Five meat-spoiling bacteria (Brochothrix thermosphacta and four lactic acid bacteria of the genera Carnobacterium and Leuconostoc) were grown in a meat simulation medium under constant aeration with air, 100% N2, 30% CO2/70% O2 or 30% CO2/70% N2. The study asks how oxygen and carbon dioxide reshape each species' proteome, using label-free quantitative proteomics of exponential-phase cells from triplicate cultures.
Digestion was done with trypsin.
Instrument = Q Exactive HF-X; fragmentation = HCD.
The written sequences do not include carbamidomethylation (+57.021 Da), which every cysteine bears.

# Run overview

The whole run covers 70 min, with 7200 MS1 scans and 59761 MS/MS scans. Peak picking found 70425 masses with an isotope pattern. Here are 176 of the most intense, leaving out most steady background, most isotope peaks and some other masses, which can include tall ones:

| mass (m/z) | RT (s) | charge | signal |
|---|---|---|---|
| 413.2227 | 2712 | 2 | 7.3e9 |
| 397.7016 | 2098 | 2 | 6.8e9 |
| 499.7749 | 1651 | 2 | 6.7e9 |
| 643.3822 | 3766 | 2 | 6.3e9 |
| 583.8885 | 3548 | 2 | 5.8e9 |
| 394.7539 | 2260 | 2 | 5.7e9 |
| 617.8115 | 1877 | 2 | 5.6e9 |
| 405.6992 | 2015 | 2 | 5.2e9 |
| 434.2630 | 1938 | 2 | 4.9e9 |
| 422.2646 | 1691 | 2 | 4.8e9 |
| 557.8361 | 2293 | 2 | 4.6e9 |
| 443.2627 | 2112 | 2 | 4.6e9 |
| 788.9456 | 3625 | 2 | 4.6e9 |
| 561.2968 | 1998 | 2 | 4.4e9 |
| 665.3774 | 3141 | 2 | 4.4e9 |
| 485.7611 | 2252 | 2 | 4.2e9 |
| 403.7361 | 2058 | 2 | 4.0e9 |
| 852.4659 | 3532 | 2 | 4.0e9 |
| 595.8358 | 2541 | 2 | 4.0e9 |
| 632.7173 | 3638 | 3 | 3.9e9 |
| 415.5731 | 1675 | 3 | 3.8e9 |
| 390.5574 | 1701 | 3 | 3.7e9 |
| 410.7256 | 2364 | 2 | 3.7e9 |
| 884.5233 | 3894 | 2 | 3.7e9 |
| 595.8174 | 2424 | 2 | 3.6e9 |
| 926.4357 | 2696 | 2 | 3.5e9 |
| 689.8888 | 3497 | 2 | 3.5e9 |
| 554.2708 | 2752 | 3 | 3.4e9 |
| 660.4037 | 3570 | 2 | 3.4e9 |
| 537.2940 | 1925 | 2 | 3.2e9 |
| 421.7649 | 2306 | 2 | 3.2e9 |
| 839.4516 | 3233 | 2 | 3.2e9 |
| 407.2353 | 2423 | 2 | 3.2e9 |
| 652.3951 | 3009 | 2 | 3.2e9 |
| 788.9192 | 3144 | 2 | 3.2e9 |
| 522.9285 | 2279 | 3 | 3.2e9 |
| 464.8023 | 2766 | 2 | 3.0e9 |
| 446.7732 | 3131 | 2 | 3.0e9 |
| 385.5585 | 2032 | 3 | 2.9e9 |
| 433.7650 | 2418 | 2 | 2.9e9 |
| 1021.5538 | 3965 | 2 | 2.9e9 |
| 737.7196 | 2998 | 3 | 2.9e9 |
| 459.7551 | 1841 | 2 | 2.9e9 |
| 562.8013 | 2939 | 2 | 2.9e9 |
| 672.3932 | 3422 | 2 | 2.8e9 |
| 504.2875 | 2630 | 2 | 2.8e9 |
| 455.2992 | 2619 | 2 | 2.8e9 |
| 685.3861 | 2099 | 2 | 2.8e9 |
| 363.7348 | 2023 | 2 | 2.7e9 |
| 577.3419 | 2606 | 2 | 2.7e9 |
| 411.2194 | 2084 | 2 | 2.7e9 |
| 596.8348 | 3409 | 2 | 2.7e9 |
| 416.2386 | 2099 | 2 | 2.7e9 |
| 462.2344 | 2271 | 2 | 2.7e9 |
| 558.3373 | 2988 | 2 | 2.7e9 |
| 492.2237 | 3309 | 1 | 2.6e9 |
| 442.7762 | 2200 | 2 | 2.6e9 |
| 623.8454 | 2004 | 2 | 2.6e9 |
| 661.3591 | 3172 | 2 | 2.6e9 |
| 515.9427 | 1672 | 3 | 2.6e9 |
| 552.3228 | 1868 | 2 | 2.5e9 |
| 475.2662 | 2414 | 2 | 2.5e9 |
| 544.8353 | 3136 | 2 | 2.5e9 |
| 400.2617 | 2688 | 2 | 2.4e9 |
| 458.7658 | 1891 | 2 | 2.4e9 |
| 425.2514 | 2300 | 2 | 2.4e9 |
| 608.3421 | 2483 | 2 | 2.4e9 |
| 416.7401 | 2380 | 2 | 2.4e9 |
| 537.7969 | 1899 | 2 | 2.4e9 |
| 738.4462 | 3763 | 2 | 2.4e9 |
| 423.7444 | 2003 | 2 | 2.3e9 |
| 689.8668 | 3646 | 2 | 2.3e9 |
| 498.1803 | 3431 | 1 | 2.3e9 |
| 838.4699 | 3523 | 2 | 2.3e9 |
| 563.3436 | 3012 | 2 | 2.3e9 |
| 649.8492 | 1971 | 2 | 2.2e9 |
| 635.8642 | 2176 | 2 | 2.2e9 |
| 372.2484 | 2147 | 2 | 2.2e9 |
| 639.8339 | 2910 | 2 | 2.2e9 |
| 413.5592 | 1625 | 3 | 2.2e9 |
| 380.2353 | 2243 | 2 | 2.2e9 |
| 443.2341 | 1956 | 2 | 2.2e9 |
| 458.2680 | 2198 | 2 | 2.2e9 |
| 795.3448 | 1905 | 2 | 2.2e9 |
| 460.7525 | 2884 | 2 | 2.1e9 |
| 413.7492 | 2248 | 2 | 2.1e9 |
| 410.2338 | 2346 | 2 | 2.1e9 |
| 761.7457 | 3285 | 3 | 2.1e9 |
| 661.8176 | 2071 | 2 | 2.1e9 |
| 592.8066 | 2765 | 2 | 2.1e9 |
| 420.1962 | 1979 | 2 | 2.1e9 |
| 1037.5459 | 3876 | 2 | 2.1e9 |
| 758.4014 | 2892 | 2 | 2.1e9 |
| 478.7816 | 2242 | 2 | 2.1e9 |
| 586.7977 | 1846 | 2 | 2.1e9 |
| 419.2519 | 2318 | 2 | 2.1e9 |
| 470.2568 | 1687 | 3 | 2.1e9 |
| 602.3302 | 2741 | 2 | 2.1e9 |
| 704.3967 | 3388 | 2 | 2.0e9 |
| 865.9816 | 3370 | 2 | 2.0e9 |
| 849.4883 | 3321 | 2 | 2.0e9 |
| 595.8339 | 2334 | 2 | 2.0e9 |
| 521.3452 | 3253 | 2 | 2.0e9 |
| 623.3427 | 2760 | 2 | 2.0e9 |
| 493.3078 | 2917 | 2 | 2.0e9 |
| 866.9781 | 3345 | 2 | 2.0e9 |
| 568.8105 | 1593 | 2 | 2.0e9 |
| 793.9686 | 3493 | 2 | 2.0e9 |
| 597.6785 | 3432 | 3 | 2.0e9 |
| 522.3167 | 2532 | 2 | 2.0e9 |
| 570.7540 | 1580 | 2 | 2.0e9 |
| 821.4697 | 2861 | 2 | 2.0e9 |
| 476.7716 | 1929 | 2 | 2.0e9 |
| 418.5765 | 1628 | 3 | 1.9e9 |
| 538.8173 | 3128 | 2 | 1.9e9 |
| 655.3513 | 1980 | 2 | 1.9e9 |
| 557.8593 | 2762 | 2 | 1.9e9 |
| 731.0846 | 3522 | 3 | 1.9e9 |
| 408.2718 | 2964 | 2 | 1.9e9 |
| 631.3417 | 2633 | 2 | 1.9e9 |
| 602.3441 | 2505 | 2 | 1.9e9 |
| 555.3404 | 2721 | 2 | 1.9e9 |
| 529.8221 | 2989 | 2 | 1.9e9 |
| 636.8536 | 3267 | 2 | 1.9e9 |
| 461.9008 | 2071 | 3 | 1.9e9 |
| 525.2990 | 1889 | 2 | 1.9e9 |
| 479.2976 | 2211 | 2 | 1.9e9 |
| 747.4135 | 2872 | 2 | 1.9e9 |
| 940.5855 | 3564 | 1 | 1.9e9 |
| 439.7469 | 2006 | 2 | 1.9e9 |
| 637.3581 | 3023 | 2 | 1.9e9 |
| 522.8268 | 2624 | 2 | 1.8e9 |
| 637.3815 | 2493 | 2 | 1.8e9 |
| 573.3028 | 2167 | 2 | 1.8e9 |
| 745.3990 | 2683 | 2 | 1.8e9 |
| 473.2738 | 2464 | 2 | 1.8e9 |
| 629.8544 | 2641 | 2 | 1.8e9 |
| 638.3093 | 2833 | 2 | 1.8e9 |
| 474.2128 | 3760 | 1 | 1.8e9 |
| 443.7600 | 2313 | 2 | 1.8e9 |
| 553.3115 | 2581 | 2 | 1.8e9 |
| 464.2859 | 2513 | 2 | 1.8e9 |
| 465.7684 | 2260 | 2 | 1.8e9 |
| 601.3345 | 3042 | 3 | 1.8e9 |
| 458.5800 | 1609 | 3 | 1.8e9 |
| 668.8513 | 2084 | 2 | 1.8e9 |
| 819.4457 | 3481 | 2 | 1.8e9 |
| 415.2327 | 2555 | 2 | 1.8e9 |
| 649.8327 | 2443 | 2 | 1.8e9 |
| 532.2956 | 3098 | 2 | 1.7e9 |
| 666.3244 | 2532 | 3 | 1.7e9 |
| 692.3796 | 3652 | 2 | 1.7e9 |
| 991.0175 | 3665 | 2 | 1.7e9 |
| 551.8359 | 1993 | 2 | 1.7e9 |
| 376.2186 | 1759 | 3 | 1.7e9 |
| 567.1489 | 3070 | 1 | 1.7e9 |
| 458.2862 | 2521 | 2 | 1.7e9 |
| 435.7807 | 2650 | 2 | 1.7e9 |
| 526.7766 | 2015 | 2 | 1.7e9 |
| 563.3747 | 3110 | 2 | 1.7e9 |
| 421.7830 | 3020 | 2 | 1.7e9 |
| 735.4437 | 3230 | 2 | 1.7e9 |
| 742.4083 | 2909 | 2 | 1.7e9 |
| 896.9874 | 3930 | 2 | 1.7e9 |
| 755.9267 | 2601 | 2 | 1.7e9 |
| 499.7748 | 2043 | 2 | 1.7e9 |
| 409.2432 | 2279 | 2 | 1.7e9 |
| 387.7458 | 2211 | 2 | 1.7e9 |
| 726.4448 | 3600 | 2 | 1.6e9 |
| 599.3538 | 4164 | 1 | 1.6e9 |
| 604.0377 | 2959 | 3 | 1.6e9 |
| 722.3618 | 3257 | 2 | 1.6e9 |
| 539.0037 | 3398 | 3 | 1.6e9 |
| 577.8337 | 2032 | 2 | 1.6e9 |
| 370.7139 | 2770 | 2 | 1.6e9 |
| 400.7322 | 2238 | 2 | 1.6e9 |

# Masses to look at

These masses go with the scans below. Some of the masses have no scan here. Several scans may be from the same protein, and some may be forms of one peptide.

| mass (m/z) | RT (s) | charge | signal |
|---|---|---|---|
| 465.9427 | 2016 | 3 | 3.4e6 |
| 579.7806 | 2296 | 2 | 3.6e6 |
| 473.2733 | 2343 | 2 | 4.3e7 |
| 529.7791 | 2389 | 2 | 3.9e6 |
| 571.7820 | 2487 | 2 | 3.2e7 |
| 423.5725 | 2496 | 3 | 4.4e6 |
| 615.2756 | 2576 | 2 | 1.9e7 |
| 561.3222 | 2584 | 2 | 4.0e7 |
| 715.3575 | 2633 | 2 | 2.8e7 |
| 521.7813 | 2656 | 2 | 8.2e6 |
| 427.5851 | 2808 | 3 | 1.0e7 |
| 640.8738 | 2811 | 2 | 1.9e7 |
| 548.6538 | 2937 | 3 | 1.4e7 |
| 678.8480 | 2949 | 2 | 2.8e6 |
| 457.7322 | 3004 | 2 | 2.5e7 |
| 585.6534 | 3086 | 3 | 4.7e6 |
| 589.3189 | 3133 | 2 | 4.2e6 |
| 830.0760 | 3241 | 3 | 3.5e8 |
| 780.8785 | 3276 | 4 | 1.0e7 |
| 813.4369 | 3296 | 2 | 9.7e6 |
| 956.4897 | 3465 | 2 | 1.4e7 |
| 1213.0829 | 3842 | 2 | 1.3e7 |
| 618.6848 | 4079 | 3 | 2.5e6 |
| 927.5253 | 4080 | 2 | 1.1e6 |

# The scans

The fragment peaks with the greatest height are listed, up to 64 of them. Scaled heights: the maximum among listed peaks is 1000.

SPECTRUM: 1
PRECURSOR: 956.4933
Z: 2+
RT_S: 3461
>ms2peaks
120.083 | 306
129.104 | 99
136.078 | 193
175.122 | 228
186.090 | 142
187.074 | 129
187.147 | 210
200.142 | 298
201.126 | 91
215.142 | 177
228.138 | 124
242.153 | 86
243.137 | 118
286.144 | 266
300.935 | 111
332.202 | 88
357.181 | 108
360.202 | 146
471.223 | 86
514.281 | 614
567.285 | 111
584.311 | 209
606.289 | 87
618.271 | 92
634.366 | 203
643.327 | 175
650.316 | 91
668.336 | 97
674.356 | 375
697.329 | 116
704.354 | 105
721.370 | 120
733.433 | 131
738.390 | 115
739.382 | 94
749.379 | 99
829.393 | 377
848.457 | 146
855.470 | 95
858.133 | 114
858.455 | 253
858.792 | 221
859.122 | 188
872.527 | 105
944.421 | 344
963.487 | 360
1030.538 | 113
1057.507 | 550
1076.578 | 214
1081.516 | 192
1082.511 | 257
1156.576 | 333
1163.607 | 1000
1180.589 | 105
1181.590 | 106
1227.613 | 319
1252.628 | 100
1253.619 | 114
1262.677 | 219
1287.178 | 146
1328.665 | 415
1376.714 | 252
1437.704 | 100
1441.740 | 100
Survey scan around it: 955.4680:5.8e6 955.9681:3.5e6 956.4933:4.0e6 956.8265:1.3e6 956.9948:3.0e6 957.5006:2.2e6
Interpreted peaks:
  175.12 y1
  634.37 y6
  733.43 y7
  848.46 y8
  963.49 y9
  1076.58 y10
  1163.61 y11
  1262.68 y12
  1376.71 y13
  201.13 b2
  749.38 b7
  120.08 imm(F)
Candidate: LSFGMNVSLDDVSTTGIR
Confidence: very high

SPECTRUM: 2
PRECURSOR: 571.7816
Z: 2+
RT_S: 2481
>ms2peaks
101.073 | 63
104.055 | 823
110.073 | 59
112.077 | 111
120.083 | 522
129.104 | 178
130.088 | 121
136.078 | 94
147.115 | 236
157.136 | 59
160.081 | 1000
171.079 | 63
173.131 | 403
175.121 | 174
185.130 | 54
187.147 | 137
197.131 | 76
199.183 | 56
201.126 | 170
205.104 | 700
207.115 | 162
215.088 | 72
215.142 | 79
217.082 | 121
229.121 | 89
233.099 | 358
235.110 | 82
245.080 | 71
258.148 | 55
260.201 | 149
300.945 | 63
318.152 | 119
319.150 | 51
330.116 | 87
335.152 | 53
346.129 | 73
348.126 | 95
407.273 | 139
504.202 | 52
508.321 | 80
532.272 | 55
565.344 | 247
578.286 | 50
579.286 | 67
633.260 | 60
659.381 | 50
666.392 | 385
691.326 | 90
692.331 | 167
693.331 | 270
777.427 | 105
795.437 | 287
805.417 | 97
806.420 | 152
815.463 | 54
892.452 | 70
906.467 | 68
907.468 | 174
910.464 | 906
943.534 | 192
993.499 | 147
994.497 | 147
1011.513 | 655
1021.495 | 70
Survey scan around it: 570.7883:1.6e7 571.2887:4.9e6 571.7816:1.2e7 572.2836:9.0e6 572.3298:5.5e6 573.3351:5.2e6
Interpreted peaks:
  147.12 y1
  260.20 y2
  407.27 y3
  508.32 y4
  565.34 y5
  666.39 y6
  795.44 y7
  910.46 y8
  1011.51 y9
  233.10 b2
  348.13 b3
  129.10 y1-H2O
  130.09 y1-NH3
  777.43 y7-H2O
  892.45 y8-H2O
  993.50 y9-H2O
  994.50 y9-NH3
  215.09 b2-H2O
  330.12 b3-H2O
  205.10 a2
  245.08 int. DE
  346.13 int. TDE
  104.06 imm(M)
  120.08 imm(F)
Candidate: MTDETGTFLK
Confidence: very high

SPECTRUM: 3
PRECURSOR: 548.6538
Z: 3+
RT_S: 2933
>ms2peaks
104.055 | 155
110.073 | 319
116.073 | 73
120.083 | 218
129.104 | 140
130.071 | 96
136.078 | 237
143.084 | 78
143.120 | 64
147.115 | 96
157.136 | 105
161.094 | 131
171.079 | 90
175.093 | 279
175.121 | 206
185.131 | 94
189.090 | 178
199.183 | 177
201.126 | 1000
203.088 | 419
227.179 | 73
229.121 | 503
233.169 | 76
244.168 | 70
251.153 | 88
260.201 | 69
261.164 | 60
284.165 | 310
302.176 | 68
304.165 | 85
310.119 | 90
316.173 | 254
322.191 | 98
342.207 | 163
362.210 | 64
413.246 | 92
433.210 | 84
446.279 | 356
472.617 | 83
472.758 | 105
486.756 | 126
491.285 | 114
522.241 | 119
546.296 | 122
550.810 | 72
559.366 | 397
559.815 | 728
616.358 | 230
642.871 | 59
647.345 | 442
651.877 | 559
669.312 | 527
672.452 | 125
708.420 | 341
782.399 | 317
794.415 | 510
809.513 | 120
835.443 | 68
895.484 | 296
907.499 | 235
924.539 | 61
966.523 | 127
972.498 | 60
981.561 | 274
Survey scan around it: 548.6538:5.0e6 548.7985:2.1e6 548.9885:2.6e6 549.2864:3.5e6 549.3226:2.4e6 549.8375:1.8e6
Interpreted peaks:
  175.12 y1
  446.28 y4
  559.37 y5
  672.45 y6
  809.51 y7
  924.54 y8
  981.56 y9
  491.29 y9++
  559.82 y10++
  616.36 y11++
  651.88 y12++
  708.42 y13++
  472.62 y13+++
  229.12 b2
  342.21 b3
  413.25 b4
  835.44 b8
  972.50 b9
  486.76 b9++
  550.81 y10-H2O++
  642.87 y12-H2O++
  201.13 a2
  157.14 int. IA-CO
  185.13 int. IA
  199.18 int. LI-CO
  227.18 int. LI
  251.15 int. LH
  310.12 int. HGD
  322.19 int. ALH
  110.07 imm(H)
Candidate: DLIALHGDHLITVAR
Confidence: very high
Looks chimeric with: STLFTLEER/2 at m/z 548.30, with b2 189.09, b3 302.18, y2 304.17, y3 433.21, y4 546.30, y5 647.35, y6 794.42, y7 907.50

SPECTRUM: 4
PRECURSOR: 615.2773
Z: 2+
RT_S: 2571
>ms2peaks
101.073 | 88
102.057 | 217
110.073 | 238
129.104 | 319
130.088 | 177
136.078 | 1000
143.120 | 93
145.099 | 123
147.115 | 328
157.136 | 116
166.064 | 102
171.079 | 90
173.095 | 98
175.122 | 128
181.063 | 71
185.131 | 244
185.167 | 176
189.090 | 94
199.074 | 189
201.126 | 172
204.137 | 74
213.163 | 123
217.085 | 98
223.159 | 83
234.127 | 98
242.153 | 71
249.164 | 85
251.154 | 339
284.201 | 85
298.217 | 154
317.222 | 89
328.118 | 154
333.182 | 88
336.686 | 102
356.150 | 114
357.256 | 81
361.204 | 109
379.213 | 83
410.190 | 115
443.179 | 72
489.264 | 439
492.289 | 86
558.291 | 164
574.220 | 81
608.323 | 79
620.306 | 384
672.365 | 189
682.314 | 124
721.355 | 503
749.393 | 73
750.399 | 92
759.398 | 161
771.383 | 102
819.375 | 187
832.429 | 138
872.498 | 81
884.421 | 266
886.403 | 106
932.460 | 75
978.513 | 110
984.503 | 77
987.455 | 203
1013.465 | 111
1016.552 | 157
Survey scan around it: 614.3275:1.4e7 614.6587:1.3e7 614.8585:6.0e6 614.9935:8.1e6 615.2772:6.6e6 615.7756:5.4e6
Interpreted peaks:
  175.12 y1
  361.20 y2
  489.26 y4
  620.31 y5
  721.36 y6
  884.42 y7
  1013.47 y8
  217.09 b2
  199.07 b2-H2O
  328.12 b3-H2O
  102.06 a1
  189.09 a2
  136.08 imm(Y)
Candidate: ESEYTMGAWR
Confidence: very high
Looks chimeric with: AGITDYNEFAK/2 at m/z 614.81, with y1 147.12, b3 242.15, y6 771.38, y7 886.40, y8 987.46

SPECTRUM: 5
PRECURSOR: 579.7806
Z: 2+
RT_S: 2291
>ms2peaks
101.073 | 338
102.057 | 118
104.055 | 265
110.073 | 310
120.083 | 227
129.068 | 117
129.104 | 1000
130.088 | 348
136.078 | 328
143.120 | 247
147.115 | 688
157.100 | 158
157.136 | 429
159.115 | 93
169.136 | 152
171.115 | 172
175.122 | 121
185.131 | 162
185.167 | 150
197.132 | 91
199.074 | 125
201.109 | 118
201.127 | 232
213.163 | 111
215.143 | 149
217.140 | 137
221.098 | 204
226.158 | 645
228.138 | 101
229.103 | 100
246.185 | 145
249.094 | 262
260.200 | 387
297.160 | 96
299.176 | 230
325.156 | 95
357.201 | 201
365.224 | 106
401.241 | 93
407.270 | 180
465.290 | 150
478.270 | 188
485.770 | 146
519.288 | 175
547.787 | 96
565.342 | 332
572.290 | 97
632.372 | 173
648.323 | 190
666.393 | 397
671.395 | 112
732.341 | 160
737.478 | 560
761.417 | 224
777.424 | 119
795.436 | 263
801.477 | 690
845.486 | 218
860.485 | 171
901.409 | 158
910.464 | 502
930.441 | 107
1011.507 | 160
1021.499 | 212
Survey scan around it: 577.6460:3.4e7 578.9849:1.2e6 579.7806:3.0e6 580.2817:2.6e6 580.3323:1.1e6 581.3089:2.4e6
Relative to scan 2, this peptide measures about 16.00 Da heavier. Recurring here: scan 2's y1, y2, y3, y5, y6, y7, y8 and y9. Shifted by that mass: that scan's b2 to 249.09.
Interpreted peaks:
  147.12 y1
  260.20 y2
  407.27 y3
  565.34 y5
  666.39 y6
  795.44 y7
  910.46 y8
  1011.51 y9
  249.09 b2
  129.10 y1-H2O
  130.09 y1-NH3
  777.42 y7-H2O
  221.10 a2
  102.06 imm(E)
  104.06 imm(M)
  120.08 imm(F)
Candidate: M[+15.9949]TDETGTFLK
Confidence: very high

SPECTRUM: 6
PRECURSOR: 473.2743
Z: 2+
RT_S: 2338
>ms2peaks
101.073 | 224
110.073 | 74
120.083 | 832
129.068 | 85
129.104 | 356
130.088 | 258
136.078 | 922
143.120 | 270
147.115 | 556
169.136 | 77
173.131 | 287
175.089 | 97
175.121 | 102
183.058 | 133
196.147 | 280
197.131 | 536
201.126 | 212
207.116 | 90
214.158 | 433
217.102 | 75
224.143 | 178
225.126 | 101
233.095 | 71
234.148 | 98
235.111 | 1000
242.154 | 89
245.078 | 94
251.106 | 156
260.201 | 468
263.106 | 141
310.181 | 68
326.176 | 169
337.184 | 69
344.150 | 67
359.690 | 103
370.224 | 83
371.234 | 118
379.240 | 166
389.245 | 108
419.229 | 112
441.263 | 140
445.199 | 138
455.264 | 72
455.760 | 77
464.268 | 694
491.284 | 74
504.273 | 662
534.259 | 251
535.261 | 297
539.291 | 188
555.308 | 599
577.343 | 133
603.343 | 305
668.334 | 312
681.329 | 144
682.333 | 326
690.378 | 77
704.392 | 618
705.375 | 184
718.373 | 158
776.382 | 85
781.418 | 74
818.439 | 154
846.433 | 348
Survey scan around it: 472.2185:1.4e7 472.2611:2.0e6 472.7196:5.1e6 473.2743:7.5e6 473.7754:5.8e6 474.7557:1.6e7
Interpreted peaks:
  147.12 y1
  260.20 y2
  389.25 y3
  504.27 y4
  603.34 y5
  704.39 y6
  242.15 b2
  129.10 y1-H2O
  130.09 y1-NH3
  371.23 y3-H2O
  224.14 b2-H2O
  225.13 b2-NH3
  326.18 b3-NH3
  539.29 b5-H2O
  668.33 b6-H2O
  781.42 b7-H2O
  101.07 a1
  214.16 a2
  464.27 precursor-H2O++
  344.15 int. VDE
  445.20 int. TVDE
Candidate: QLTVDEIK
Confidence: very high

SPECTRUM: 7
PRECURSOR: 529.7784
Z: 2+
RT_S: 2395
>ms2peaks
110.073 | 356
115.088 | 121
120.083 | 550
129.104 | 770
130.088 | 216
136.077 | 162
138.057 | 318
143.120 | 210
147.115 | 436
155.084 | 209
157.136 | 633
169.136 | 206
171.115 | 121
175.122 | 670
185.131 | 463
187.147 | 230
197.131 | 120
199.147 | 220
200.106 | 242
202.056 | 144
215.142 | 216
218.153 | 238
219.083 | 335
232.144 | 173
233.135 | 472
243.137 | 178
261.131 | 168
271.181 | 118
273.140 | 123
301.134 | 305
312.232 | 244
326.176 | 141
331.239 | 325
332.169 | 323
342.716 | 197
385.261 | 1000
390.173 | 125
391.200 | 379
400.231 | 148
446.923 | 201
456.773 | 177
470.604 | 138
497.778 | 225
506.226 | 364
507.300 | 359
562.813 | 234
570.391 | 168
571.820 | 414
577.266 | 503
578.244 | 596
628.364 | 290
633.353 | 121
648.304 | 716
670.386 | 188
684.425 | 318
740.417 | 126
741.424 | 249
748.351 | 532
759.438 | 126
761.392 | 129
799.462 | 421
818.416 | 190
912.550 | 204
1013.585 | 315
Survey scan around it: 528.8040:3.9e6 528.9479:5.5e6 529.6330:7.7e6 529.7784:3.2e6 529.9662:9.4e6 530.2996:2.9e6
Interpreted peaks:
  147.12 y1
  390.17 b3
  130.09 y1-NH3
  326.18 y5-H2O++
  120.08 imm(F)
Candidate: KM[+15.9949]NDFFLK
Confidence: high

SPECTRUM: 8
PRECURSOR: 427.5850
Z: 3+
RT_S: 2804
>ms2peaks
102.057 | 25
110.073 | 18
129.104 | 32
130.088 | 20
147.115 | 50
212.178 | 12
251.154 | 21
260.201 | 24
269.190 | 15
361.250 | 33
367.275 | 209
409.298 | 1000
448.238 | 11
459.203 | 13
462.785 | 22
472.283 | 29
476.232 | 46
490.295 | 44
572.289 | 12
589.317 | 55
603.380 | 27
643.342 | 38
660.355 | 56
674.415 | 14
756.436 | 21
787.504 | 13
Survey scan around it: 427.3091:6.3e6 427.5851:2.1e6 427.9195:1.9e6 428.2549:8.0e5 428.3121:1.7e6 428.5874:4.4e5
Interpreted peaks:
  147.12 y1
  260.20 y2
  361.25 y3
  490.30 y4
  603.38 y5
  674.42 y6
  787.50 y7
  462.79 y8++
  129.10 y1-H2O
  130.09 y1-NH3
  472.28 y4-H2O
  476.23 b4-H2O
  589.32 b5-H2O
  660.36 b6-H2O
  102.06 a1
  110.07 imm(H)
Candidate: ENLHLALETLK
Confidence: very high

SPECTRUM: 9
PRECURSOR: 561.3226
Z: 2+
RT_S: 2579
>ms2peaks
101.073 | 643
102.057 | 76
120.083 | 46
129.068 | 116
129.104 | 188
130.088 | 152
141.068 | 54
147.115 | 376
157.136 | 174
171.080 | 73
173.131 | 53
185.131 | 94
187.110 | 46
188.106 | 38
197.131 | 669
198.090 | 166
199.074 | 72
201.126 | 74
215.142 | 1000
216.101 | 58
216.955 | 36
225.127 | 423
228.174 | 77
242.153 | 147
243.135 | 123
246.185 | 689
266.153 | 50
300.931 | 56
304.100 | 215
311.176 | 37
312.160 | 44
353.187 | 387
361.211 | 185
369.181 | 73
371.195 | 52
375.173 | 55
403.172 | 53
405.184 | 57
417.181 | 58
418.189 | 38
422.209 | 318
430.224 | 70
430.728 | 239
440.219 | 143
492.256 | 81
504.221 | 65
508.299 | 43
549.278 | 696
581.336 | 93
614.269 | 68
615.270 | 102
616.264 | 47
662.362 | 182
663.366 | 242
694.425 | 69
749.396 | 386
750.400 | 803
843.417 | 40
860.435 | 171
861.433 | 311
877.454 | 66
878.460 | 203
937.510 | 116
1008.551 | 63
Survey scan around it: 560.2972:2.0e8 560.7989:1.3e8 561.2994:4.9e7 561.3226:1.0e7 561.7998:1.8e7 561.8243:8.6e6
Interpreted peaks:
  147.12 y1
  581.34 y5
  694.43 y6
  937.51 y8
  1008.55 y9
  185.13 b2
  129.10 y1-H2O
  130.09 y1-NH3
  157.14 a2
  101.07 imm(Q)
Candidate: LADQLGYTIK
Confidence: high
Looks chimeric with: ELQSLGMDVK/2 at m/z 560.30, with b2 243.14, y2 246.19, y3 361.21, b3 371.20, y4 492.26, y5 549.28, y6 662.36, y7 749.40, y8 877.45

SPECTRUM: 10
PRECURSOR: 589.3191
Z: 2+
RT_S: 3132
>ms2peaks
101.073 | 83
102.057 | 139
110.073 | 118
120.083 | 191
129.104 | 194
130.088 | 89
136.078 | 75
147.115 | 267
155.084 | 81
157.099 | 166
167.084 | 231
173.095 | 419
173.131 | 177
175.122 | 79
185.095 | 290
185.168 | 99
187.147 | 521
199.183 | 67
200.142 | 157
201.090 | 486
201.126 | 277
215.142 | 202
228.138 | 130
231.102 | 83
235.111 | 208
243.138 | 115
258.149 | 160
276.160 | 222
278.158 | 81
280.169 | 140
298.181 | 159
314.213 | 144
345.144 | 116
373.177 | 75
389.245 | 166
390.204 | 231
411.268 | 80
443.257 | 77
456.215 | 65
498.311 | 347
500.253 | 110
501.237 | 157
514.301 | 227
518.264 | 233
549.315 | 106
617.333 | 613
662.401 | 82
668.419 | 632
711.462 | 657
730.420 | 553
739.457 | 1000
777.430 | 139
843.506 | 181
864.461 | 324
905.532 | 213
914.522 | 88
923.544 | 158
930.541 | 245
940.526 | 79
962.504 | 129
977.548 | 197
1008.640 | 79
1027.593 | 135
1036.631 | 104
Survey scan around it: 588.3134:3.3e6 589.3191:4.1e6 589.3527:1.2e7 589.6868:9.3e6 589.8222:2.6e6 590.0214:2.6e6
Interpreted peaks:
  147.12 y1
  278.16 y2
  549.32 y5
  662.40 y6
  777.43 y7
  864.46 y8
  977.55 y9
  201.09 b2
  129.10 y1-H2O
  130.09 y1-NH3
  173.10 a2
  102.06 imm(E)
Candidate: AELSDISAIMK
Confidence: very high
Looks chimeric with: RLLDLGAPSIIVQNEK/3 at m/z 589.35, with y2 276.16, y3 390.20, b4 498.31, y4 518.26, y5 617.33, b6 668.42, y6 730.42, b7 739.46, y7 843.51, b9 923.54, y8 930.54, y9 1027.59, b10 1036.63

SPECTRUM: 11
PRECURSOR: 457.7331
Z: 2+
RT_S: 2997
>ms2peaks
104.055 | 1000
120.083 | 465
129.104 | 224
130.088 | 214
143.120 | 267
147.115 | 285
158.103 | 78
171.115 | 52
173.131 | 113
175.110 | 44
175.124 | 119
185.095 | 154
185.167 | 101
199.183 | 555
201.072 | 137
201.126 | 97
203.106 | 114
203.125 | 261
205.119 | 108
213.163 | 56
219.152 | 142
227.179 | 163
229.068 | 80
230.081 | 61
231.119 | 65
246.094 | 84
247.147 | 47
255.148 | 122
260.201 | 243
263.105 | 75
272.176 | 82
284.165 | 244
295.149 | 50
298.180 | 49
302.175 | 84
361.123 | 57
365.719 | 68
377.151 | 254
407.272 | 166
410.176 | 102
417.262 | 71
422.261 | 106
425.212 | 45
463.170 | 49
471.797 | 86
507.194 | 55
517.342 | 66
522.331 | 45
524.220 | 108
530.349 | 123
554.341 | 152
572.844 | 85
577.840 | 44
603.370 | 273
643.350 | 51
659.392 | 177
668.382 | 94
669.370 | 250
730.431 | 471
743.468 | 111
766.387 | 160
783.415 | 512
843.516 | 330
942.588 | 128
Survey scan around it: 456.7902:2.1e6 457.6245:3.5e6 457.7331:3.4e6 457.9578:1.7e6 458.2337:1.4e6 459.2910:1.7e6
Interpreted peaks:
  147.12 y1
  260.20 y2
  407.27 y3
  554.34 y4
  669.37 y5
  783.42 y6
  246.09 b2
  361.12 b3
  129.10 y1-H2O
  130.09 y1-NH3
  766.39 y6-NH3
  229.07 b2-NH3
  377.15 int. NDF
  410.18 int. DFF
  524.22 int. NDFF
  104.06 imm(M)
  120.08 imm(F)
Candidate: MNDFFLK
Confidence: very high
Looks chimeric with: LLTTVIAEINKR/3 at m/z 457.62, with b2 227.18, y3 417.26, y4 530.35, y5 659.39, y6 730.43, y7 843.52, y8 942.59

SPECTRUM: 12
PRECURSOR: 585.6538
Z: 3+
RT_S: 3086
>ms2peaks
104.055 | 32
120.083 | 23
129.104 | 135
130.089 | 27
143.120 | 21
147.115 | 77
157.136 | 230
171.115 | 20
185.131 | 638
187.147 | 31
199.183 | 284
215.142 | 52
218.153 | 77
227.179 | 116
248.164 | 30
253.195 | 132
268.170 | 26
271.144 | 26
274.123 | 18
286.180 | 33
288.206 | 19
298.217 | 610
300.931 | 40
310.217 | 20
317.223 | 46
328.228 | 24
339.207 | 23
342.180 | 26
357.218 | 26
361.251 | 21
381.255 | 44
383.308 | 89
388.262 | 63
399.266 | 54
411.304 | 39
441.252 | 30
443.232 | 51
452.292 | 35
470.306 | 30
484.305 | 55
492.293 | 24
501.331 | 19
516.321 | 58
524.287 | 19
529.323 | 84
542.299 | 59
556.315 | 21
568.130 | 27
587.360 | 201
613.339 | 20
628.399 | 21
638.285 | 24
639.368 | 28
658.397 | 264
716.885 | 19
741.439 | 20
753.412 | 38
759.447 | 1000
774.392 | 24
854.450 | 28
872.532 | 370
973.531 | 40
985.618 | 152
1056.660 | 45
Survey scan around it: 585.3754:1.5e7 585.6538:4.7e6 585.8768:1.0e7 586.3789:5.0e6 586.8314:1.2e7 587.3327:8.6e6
Interpreted peaks:
  147.12 y1
  248.16 y2
  361.25 y3
  492.29 y4
  639.37 y5
  753.41 y6
  854.45 y7
  529.32 b5
  628.40 b6
  129.10 y1-H2O
  130.09 y1-NH3
  501.33 a5
  104.06 imm(M)
  120.08 imm(F)
Candidate: KVMGIVN[+0.9840]GTTNFMLTK
Confidence: high

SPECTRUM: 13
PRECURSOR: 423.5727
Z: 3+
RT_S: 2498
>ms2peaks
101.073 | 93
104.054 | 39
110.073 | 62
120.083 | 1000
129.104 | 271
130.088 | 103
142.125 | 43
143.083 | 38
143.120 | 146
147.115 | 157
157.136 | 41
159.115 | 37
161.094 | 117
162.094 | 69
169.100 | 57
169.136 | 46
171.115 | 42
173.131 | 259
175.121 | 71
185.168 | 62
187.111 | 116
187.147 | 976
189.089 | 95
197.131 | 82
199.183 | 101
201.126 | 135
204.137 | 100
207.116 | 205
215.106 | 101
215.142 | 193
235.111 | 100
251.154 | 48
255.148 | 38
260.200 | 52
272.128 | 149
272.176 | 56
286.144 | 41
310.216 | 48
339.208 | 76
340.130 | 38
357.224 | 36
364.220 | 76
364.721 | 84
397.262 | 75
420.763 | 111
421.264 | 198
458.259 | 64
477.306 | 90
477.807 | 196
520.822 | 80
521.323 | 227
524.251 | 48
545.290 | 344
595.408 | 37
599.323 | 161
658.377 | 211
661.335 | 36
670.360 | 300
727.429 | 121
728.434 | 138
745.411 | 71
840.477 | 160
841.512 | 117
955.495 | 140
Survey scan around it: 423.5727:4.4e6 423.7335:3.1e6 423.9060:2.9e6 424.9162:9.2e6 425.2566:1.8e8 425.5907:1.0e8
Interpreted peaks:
  147.12 y1
  260.20 y2
  397.26 y3
  599.32 y5
  670.36 y6
  840.48 y8
  955.50 y9
  215.14 b2
  129.10 y1-H2O
  130.09 y1-NH3
  197.13 b2-H2O
  187.15 a2
  272.13 int. VN[+0.9840]G
  286.14 int. N[+0.9840]GL
  340.13 int. SDH
  110.07 imm(H)
Candidate: TIVN[+0.9840]GLASDHLK
Confidence: very high

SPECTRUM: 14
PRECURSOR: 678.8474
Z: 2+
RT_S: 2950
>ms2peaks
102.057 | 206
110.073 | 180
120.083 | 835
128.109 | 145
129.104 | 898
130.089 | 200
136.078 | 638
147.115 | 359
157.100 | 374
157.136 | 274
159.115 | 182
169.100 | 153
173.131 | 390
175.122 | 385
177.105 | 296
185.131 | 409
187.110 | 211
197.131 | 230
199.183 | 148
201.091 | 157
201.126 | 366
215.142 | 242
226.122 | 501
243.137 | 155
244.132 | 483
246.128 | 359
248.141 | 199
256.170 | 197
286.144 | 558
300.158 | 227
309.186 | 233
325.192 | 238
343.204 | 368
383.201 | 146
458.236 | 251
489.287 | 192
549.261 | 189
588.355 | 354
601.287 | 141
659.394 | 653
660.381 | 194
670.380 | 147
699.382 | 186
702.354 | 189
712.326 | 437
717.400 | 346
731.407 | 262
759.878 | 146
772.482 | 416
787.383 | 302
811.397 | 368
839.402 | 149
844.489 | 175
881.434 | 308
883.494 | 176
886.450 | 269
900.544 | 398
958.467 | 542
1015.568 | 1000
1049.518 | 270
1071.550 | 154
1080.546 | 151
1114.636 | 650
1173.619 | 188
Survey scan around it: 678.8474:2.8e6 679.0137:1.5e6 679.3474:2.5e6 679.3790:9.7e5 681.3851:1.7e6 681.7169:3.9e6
Interpreted peaks:
  147.12 y1
  549.26 y5
  712.33 y6
  811.40 y7
  958.47 y8
  1071.55 y9
  157.10 b2
  286.14 b3
  130.09 y1-NH3
  187.11 y2-NH3
  129.10 a2
  300.16 int. GEL
  102.06 imm(E)
  120.08 imm(F)
  136.08 imm(Y)
Candidate: VGELFVYTDEGK
Confidence: very high

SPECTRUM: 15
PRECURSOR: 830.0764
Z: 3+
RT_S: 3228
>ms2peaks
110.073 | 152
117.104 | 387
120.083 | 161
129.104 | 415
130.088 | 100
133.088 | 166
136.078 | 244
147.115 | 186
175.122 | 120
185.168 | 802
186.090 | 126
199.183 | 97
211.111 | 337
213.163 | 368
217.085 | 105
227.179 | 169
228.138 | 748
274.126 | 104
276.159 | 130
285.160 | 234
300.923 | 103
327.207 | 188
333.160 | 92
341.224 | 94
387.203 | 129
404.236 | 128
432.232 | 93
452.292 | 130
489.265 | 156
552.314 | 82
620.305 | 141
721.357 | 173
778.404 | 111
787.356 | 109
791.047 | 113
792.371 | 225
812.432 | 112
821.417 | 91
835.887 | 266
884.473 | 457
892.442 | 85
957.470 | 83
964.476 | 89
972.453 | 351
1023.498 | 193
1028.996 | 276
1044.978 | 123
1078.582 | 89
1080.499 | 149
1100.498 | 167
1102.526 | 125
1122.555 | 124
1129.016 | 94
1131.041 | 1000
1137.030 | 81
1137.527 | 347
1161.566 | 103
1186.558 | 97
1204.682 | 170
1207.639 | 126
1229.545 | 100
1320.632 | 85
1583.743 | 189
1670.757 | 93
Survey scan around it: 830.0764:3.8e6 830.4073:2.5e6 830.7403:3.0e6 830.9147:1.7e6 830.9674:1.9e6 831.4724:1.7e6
Relative to scan 4, this peptide measures about 1258.67 Da heavier. The peaks in common include scan 4's y1, y4, y5 and y6.
Interpreted peaks:
  175.12 y1
  489.27 y4
  620.31 y5
  721.36 y6
  1100.50 y9
  1229.55 y10
  1583.74 y13
  792.37 y13++
  1670.76 y14
  835.89 y14++
  892.44 y15++
  972.45 y16++
  1029.00 y17++
  1102.53 y18++
  1131.04 y19++
  228.14 b2
  285.16 b3
  432.23 b4
  1186.56 y20-NH3++
  211.11 b2-NH3
  404.24 a4
  186.09 int. QG
  217.09 int. ES
  274.13 int. IC
  333.16 int. QGF
  120.08 imm(F)
  136.08 imm(Y)
Candidate: VQGFICISPEKESEYTMGAWR
Confidence: high

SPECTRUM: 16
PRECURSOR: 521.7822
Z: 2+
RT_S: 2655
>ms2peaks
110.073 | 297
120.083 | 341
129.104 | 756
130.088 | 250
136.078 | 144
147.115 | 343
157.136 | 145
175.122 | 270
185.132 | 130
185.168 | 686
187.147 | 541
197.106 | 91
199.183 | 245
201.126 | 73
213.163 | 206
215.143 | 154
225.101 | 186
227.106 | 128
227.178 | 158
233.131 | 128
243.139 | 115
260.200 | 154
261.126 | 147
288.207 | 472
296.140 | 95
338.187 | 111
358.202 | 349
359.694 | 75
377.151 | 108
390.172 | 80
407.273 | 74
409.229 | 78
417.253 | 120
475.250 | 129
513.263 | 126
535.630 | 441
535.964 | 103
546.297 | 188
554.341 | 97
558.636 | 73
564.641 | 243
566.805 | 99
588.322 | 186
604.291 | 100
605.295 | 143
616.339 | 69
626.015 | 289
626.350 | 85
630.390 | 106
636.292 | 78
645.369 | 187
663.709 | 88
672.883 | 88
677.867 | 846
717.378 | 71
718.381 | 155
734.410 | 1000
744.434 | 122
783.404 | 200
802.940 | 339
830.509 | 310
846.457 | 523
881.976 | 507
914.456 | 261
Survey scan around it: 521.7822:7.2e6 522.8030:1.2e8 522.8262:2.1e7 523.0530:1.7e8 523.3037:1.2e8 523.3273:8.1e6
Relative to scan 11, the neutral mass is about 128.10 Da heavier. Recurring here: scan 11's y1, y2, y3 and y4.
Interpreted peaks:
  147.12 y1
  260.20 y2
  407.27 y3
  554.34 y4
  914.46 y7
  636.29 b5
  129.10 y1-H2O
  130.09 y1-NH3
  513.26 precursor-NH3++
  120.08 imm(F)
Candidate: KMNDFFLK
Confidence: high

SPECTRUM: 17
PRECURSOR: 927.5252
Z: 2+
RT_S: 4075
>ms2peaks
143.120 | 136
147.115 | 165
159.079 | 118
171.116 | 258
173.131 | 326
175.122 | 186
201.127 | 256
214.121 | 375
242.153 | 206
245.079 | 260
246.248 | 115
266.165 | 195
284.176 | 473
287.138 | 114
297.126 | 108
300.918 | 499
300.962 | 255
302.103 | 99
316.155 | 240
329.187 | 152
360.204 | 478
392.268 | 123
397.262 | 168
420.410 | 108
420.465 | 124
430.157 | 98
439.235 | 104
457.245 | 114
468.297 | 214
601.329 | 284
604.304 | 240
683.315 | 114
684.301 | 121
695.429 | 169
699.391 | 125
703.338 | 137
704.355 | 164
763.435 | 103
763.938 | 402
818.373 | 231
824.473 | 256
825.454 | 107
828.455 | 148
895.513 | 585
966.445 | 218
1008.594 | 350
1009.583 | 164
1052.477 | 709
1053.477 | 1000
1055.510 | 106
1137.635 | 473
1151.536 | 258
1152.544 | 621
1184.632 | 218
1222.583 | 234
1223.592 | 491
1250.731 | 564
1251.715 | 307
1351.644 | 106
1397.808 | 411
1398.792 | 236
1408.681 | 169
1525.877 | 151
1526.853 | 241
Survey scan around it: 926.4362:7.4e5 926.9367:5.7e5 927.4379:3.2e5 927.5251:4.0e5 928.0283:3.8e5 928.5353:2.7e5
Interpreted peaks:
  147.12 y1
  284.18 y2
  397.26 y3
  468.30 y4
  695.43 y6
  824.47 y7
  895.51 y8
  1008.59 y9
  1137.64 y10
  1250.73 y11
  1397.81 y12
  699.39 y12++
  1525.88 y13
  763.44 y13++
  171.12 b2
  242.15 b3
  329.19 b4
  457.25 b5
  266.17 y2-H2O
  439.24 b5-H2O
  143.12 a2
  287.14 int. ASQ
Candidate: GIASQFLELAENLAIHK
Confidence: very high
Looks chimeric with: SLDEGQAVSFDVEDGQR/2 at m/z 926.43, with y1 175.12, b2 201.13, b3 316.16, y3 360.20, y7 818.37, y9 1052.48, y11 1222.58

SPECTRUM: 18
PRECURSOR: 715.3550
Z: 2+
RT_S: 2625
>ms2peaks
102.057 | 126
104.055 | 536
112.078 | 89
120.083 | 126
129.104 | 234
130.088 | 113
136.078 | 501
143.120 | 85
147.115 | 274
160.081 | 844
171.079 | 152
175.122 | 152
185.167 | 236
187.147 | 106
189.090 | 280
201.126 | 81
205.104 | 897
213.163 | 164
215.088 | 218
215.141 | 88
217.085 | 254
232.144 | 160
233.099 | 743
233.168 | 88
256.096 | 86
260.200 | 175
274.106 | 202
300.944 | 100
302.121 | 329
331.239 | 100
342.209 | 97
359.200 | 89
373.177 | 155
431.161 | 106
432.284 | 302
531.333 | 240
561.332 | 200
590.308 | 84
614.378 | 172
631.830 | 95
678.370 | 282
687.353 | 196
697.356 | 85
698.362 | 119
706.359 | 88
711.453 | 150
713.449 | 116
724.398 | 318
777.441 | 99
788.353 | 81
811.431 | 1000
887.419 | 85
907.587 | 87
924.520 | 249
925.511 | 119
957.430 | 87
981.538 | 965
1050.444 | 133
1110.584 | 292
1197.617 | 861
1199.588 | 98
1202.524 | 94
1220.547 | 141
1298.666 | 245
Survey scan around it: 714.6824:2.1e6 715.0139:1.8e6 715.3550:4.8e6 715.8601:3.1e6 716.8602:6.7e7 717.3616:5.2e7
Interpreted peaks:
  147.12 y1
  260.20 y2
  331.24 y3
  432.28 y4
  561.33 y5
  724.40 y6
  811.43 y7
  924.52 y8
  981.54 y9
  1110.58 y10
  1197.62 y11
  1298.67 y12
  233.10 b2
  129.10 y1-H2O
  130.09 y1-NH3
  590.31 y11-H2O++
  215.09 b2-H2O
  302.12 b3-H2O
  431.16 b4-H2O
  205.10 a2
  171.08 int. TS-H2O
  189.09 int. TS
  201.13 int. LS
  217.09 int. SE
  256.10 int. SEG-H2O
  274.11 int. SEG
  102.06 imm(E)
  104.06 imm(M)
  136.08 imm(Y)
Candidate: MTSEGLSYETALK
Confidence: very high

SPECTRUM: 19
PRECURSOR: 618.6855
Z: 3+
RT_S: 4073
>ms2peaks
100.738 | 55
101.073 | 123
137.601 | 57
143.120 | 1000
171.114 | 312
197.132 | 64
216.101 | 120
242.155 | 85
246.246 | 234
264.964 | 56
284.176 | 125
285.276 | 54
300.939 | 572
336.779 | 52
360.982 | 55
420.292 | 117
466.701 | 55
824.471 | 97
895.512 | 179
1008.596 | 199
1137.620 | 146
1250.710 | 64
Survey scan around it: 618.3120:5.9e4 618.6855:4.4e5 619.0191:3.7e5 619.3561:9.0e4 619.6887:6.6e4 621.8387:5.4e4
The same neutral mass as scan 17, at another charge and at about the same time. Recurring here: that scan's b2, b3, y2, y7, y8, y9, y10 and y11.
Interpreted peaks:
  284.18 y2
  824.47 y7
  895.51 y8
  1008.60 y9
  1137.62 y10
  1250.71 y11
  171.11 b2
  242.16 b3
  143.12 a2
  216.10 int. SQ
  101.07 imm(Q)
Candidate: GIASQFLELAENLAIHK
Confidence: high

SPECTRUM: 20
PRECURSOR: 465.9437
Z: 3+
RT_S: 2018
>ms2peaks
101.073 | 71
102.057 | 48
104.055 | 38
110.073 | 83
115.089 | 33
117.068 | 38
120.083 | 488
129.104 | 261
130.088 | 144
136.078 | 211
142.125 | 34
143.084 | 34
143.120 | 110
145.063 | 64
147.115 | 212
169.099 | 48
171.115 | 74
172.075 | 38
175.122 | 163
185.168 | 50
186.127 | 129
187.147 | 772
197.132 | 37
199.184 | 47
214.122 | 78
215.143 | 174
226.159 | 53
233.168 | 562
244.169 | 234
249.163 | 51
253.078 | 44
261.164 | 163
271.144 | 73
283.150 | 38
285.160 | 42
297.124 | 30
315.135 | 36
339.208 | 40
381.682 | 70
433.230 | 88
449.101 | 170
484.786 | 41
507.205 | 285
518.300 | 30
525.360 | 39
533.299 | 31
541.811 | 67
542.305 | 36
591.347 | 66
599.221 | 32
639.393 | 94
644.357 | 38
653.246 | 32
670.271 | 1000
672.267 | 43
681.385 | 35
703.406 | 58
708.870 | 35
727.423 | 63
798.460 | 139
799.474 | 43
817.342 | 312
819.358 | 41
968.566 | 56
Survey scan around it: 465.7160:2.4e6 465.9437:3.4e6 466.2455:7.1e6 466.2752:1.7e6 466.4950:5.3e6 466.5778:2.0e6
Interpreted peaks:
  147.12 y1
  525.36 y4
  727.42 y6
  798.46 y7
  968.57 y9
  484.79 y9++
  541.81 y10++
  591.35 y11++
  215.14 b2
  129.10 y1-H2O
  130.09 y1-NH3
  533.30 y10-NH3++
  197.13 b2-H2O
  187.15 a2
  271.14 int. VNG
  285.16 int. NGL
  110.07 imm(H)
Candidate: TIVNGLASDHLKK
Confidence: very high

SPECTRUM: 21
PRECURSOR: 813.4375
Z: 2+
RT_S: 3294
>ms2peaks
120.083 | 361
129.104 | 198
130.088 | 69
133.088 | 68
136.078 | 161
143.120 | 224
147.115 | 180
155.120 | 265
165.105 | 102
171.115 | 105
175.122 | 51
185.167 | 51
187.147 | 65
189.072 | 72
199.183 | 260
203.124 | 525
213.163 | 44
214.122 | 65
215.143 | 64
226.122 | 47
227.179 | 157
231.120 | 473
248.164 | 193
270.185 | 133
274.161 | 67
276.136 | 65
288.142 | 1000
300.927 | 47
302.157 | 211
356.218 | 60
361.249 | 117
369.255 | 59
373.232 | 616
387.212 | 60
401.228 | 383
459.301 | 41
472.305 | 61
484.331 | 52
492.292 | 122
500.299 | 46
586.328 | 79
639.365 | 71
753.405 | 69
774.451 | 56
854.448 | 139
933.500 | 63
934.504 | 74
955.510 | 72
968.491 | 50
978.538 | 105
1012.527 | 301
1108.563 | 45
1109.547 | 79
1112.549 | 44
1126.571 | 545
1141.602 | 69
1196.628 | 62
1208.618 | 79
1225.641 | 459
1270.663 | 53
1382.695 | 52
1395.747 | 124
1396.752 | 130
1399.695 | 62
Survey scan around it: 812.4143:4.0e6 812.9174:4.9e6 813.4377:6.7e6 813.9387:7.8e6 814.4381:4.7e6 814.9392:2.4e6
Against scan 12, the neutral mass is about 129.08 Da lighter. Recurring here: that scan's y1, y2, y3, y4, y5, y6 and y7.
Interpreted peaks:
  147.12 y1
  248.16 y2
  361.25 y3
  492.29 y4
  639.37 y5
  753.41 y6
  854.45 y7
  955.51 y8
  1012.53 y9
  1126.57 y10
  1225.64 y11
  1395.75 y13
  231.12 b2
  288.14 b3
  401.23 b4
  500.30 b5
  129.10 y1-H2O
  130.09 y1-NH3
  1108.56 y10-H2O
  1109.55 y10-NH3
  1208.62 y11-NH3
  203.12 a2
  373.23 a4
  472.31 a5
  143.12 int. GI-CO
  171.12 int. GI
  185.17 int. IV-CO
  187.15 int. LT-CO
  189.07 int. MG
  213.16 int. IV
  214.12 int. VN
  215.14 int. LT
  270.19 int. GIV
  302.16 int. MGI
  120.08 imm(F)
  1396.75 y13 13C
Candidate: VMGIVNGTTNFMLTK
Confidence: very high
Looks chimeric with: IIEEYGFTVDNVVK/2 at m/z 813.43, with b2 227.18, y4 459.30, y7 774.45, y9 978.54, y10 1141.60, y12 1399.70

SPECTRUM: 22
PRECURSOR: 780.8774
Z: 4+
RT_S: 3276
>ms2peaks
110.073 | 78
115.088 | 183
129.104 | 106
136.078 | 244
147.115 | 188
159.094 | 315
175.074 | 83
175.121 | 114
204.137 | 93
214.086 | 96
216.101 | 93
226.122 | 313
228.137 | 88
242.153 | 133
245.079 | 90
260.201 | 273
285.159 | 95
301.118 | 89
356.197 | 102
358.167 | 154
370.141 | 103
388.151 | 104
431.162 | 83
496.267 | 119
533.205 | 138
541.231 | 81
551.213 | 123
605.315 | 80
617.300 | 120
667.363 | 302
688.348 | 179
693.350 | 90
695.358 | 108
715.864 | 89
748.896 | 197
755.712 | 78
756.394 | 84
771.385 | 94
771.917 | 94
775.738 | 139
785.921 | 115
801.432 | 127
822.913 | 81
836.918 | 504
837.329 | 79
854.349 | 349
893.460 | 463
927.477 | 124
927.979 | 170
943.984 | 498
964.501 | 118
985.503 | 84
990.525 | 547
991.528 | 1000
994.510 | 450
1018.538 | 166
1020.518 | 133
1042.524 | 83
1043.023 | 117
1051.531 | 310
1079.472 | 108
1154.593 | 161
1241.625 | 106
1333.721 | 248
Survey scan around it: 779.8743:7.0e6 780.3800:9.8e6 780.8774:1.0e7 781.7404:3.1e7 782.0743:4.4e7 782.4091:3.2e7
Interpreted peaks:
  147.12 y1
  260.20 y2
  1333.72 y11
  667.36 y11++
  748.90 y12++
  927.48 y15++
  1020.52 y16++
  755.71 y18+++
  1079.47 b9
  129.10 y1-H2O
  837.33 b7-NH3
  358.17 int. DEL
  431.16 int. WDE
  110.07 imm(H)
  136.08 imm(Y)
  159.09 imm(W)
  927.98 y15++ 13C
Candidate: VMHEENNPQWDELYPTEEIFKNDIK picked at isotope +2
Confidence: high

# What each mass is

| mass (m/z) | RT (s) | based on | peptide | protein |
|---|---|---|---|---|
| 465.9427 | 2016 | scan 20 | TIVNGLASDHLKK | hom |
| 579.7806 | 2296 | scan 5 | M[+15.9949]TDETGTFLK | hom |
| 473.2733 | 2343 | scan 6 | QLTVDEIK | hom |
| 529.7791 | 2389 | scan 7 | KM[+15.9949]NDFFLK | GNAT family N-acetyltransferase (A0A1D2K000) |
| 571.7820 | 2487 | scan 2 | MTDETGTFLK | hom |
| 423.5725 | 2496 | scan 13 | TIVN[+0.9840]GLASDHLK | hom |
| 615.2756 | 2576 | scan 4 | ESEYTMGAWR | GNAT family N-acetyltransferase (A0A1D2K000) |
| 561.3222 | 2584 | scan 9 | LADQLGYTIK | hom |
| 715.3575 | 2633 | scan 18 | MTSEGLSYETALK | hom |
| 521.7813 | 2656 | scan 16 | KMNDFFLK | GNAT family N-acetyltransferase (A0A1D2K000) |
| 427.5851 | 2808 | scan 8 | ENLHLALETLK | hom |
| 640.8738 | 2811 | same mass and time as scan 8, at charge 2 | ENLHLALETLK | hom |
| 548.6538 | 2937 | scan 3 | DLIALHGDHLITVAR | hom |
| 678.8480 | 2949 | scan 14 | VGELFVYTDEGK | GNAT family N-acetyltransferase (A0A1D2K000) |
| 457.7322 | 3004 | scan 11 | MNDFFLK | GNAT family N-acetyltransferase (A0A1D2K000) |
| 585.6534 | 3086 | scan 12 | KVMGIVN[+0.9840]GTTNFMLTK | hom |
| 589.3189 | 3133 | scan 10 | AELSDISAIMK | GNAT family N-acetyltransferase (A0A1D2K000) |
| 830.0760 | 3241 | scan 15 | VQGFICISPEKESEYTMGAWR | GNAT family N-acetyltransferase (A0A1D2K000) |
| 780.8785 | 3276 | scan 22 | VMHEENNPQWDELYPTEEIFKNDIK picked at isotope +2 | GNAT family N-acetyltransferase (A0A1D2K000) |
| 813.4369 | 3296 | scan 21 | VMGIVNGTTNFMLTK | hom |
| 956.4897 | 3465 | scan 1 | LSFGMNVSLDDVSTTGIR | hom |
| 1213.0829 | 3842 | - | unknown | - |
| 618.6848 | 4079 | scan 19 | GIASQFLELAENLAIHK | GNAT family N-acetyltransferase (A0A1D2K000) |
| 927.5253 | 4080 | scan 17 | GIASQFLELAENLAIHK | GNAT family N-acetyltransferase (A0A1D2K000) |

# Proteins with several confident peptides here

- Scans 1, 2, 3, 5, 6, 8, 9, 12, 13, 18, 20 and 21: 11 peptides of Homoserine dehydrogenase (hom, A0A1D2KIY0). These scans cover residues 106-120, 141-181, 212-247, 355-364 and 401-411 of its 426 residues.
- Scans 4, 7, 10, 11, 14, 15, 16, 17, 19 and 22: 8 peptides of GNAT family N-acetyltransferase (BTBSAS_10190, A0A1D2K000). These scans cover residues 5-15, 23-80, 101-117 and 132-139 of its 164 residues.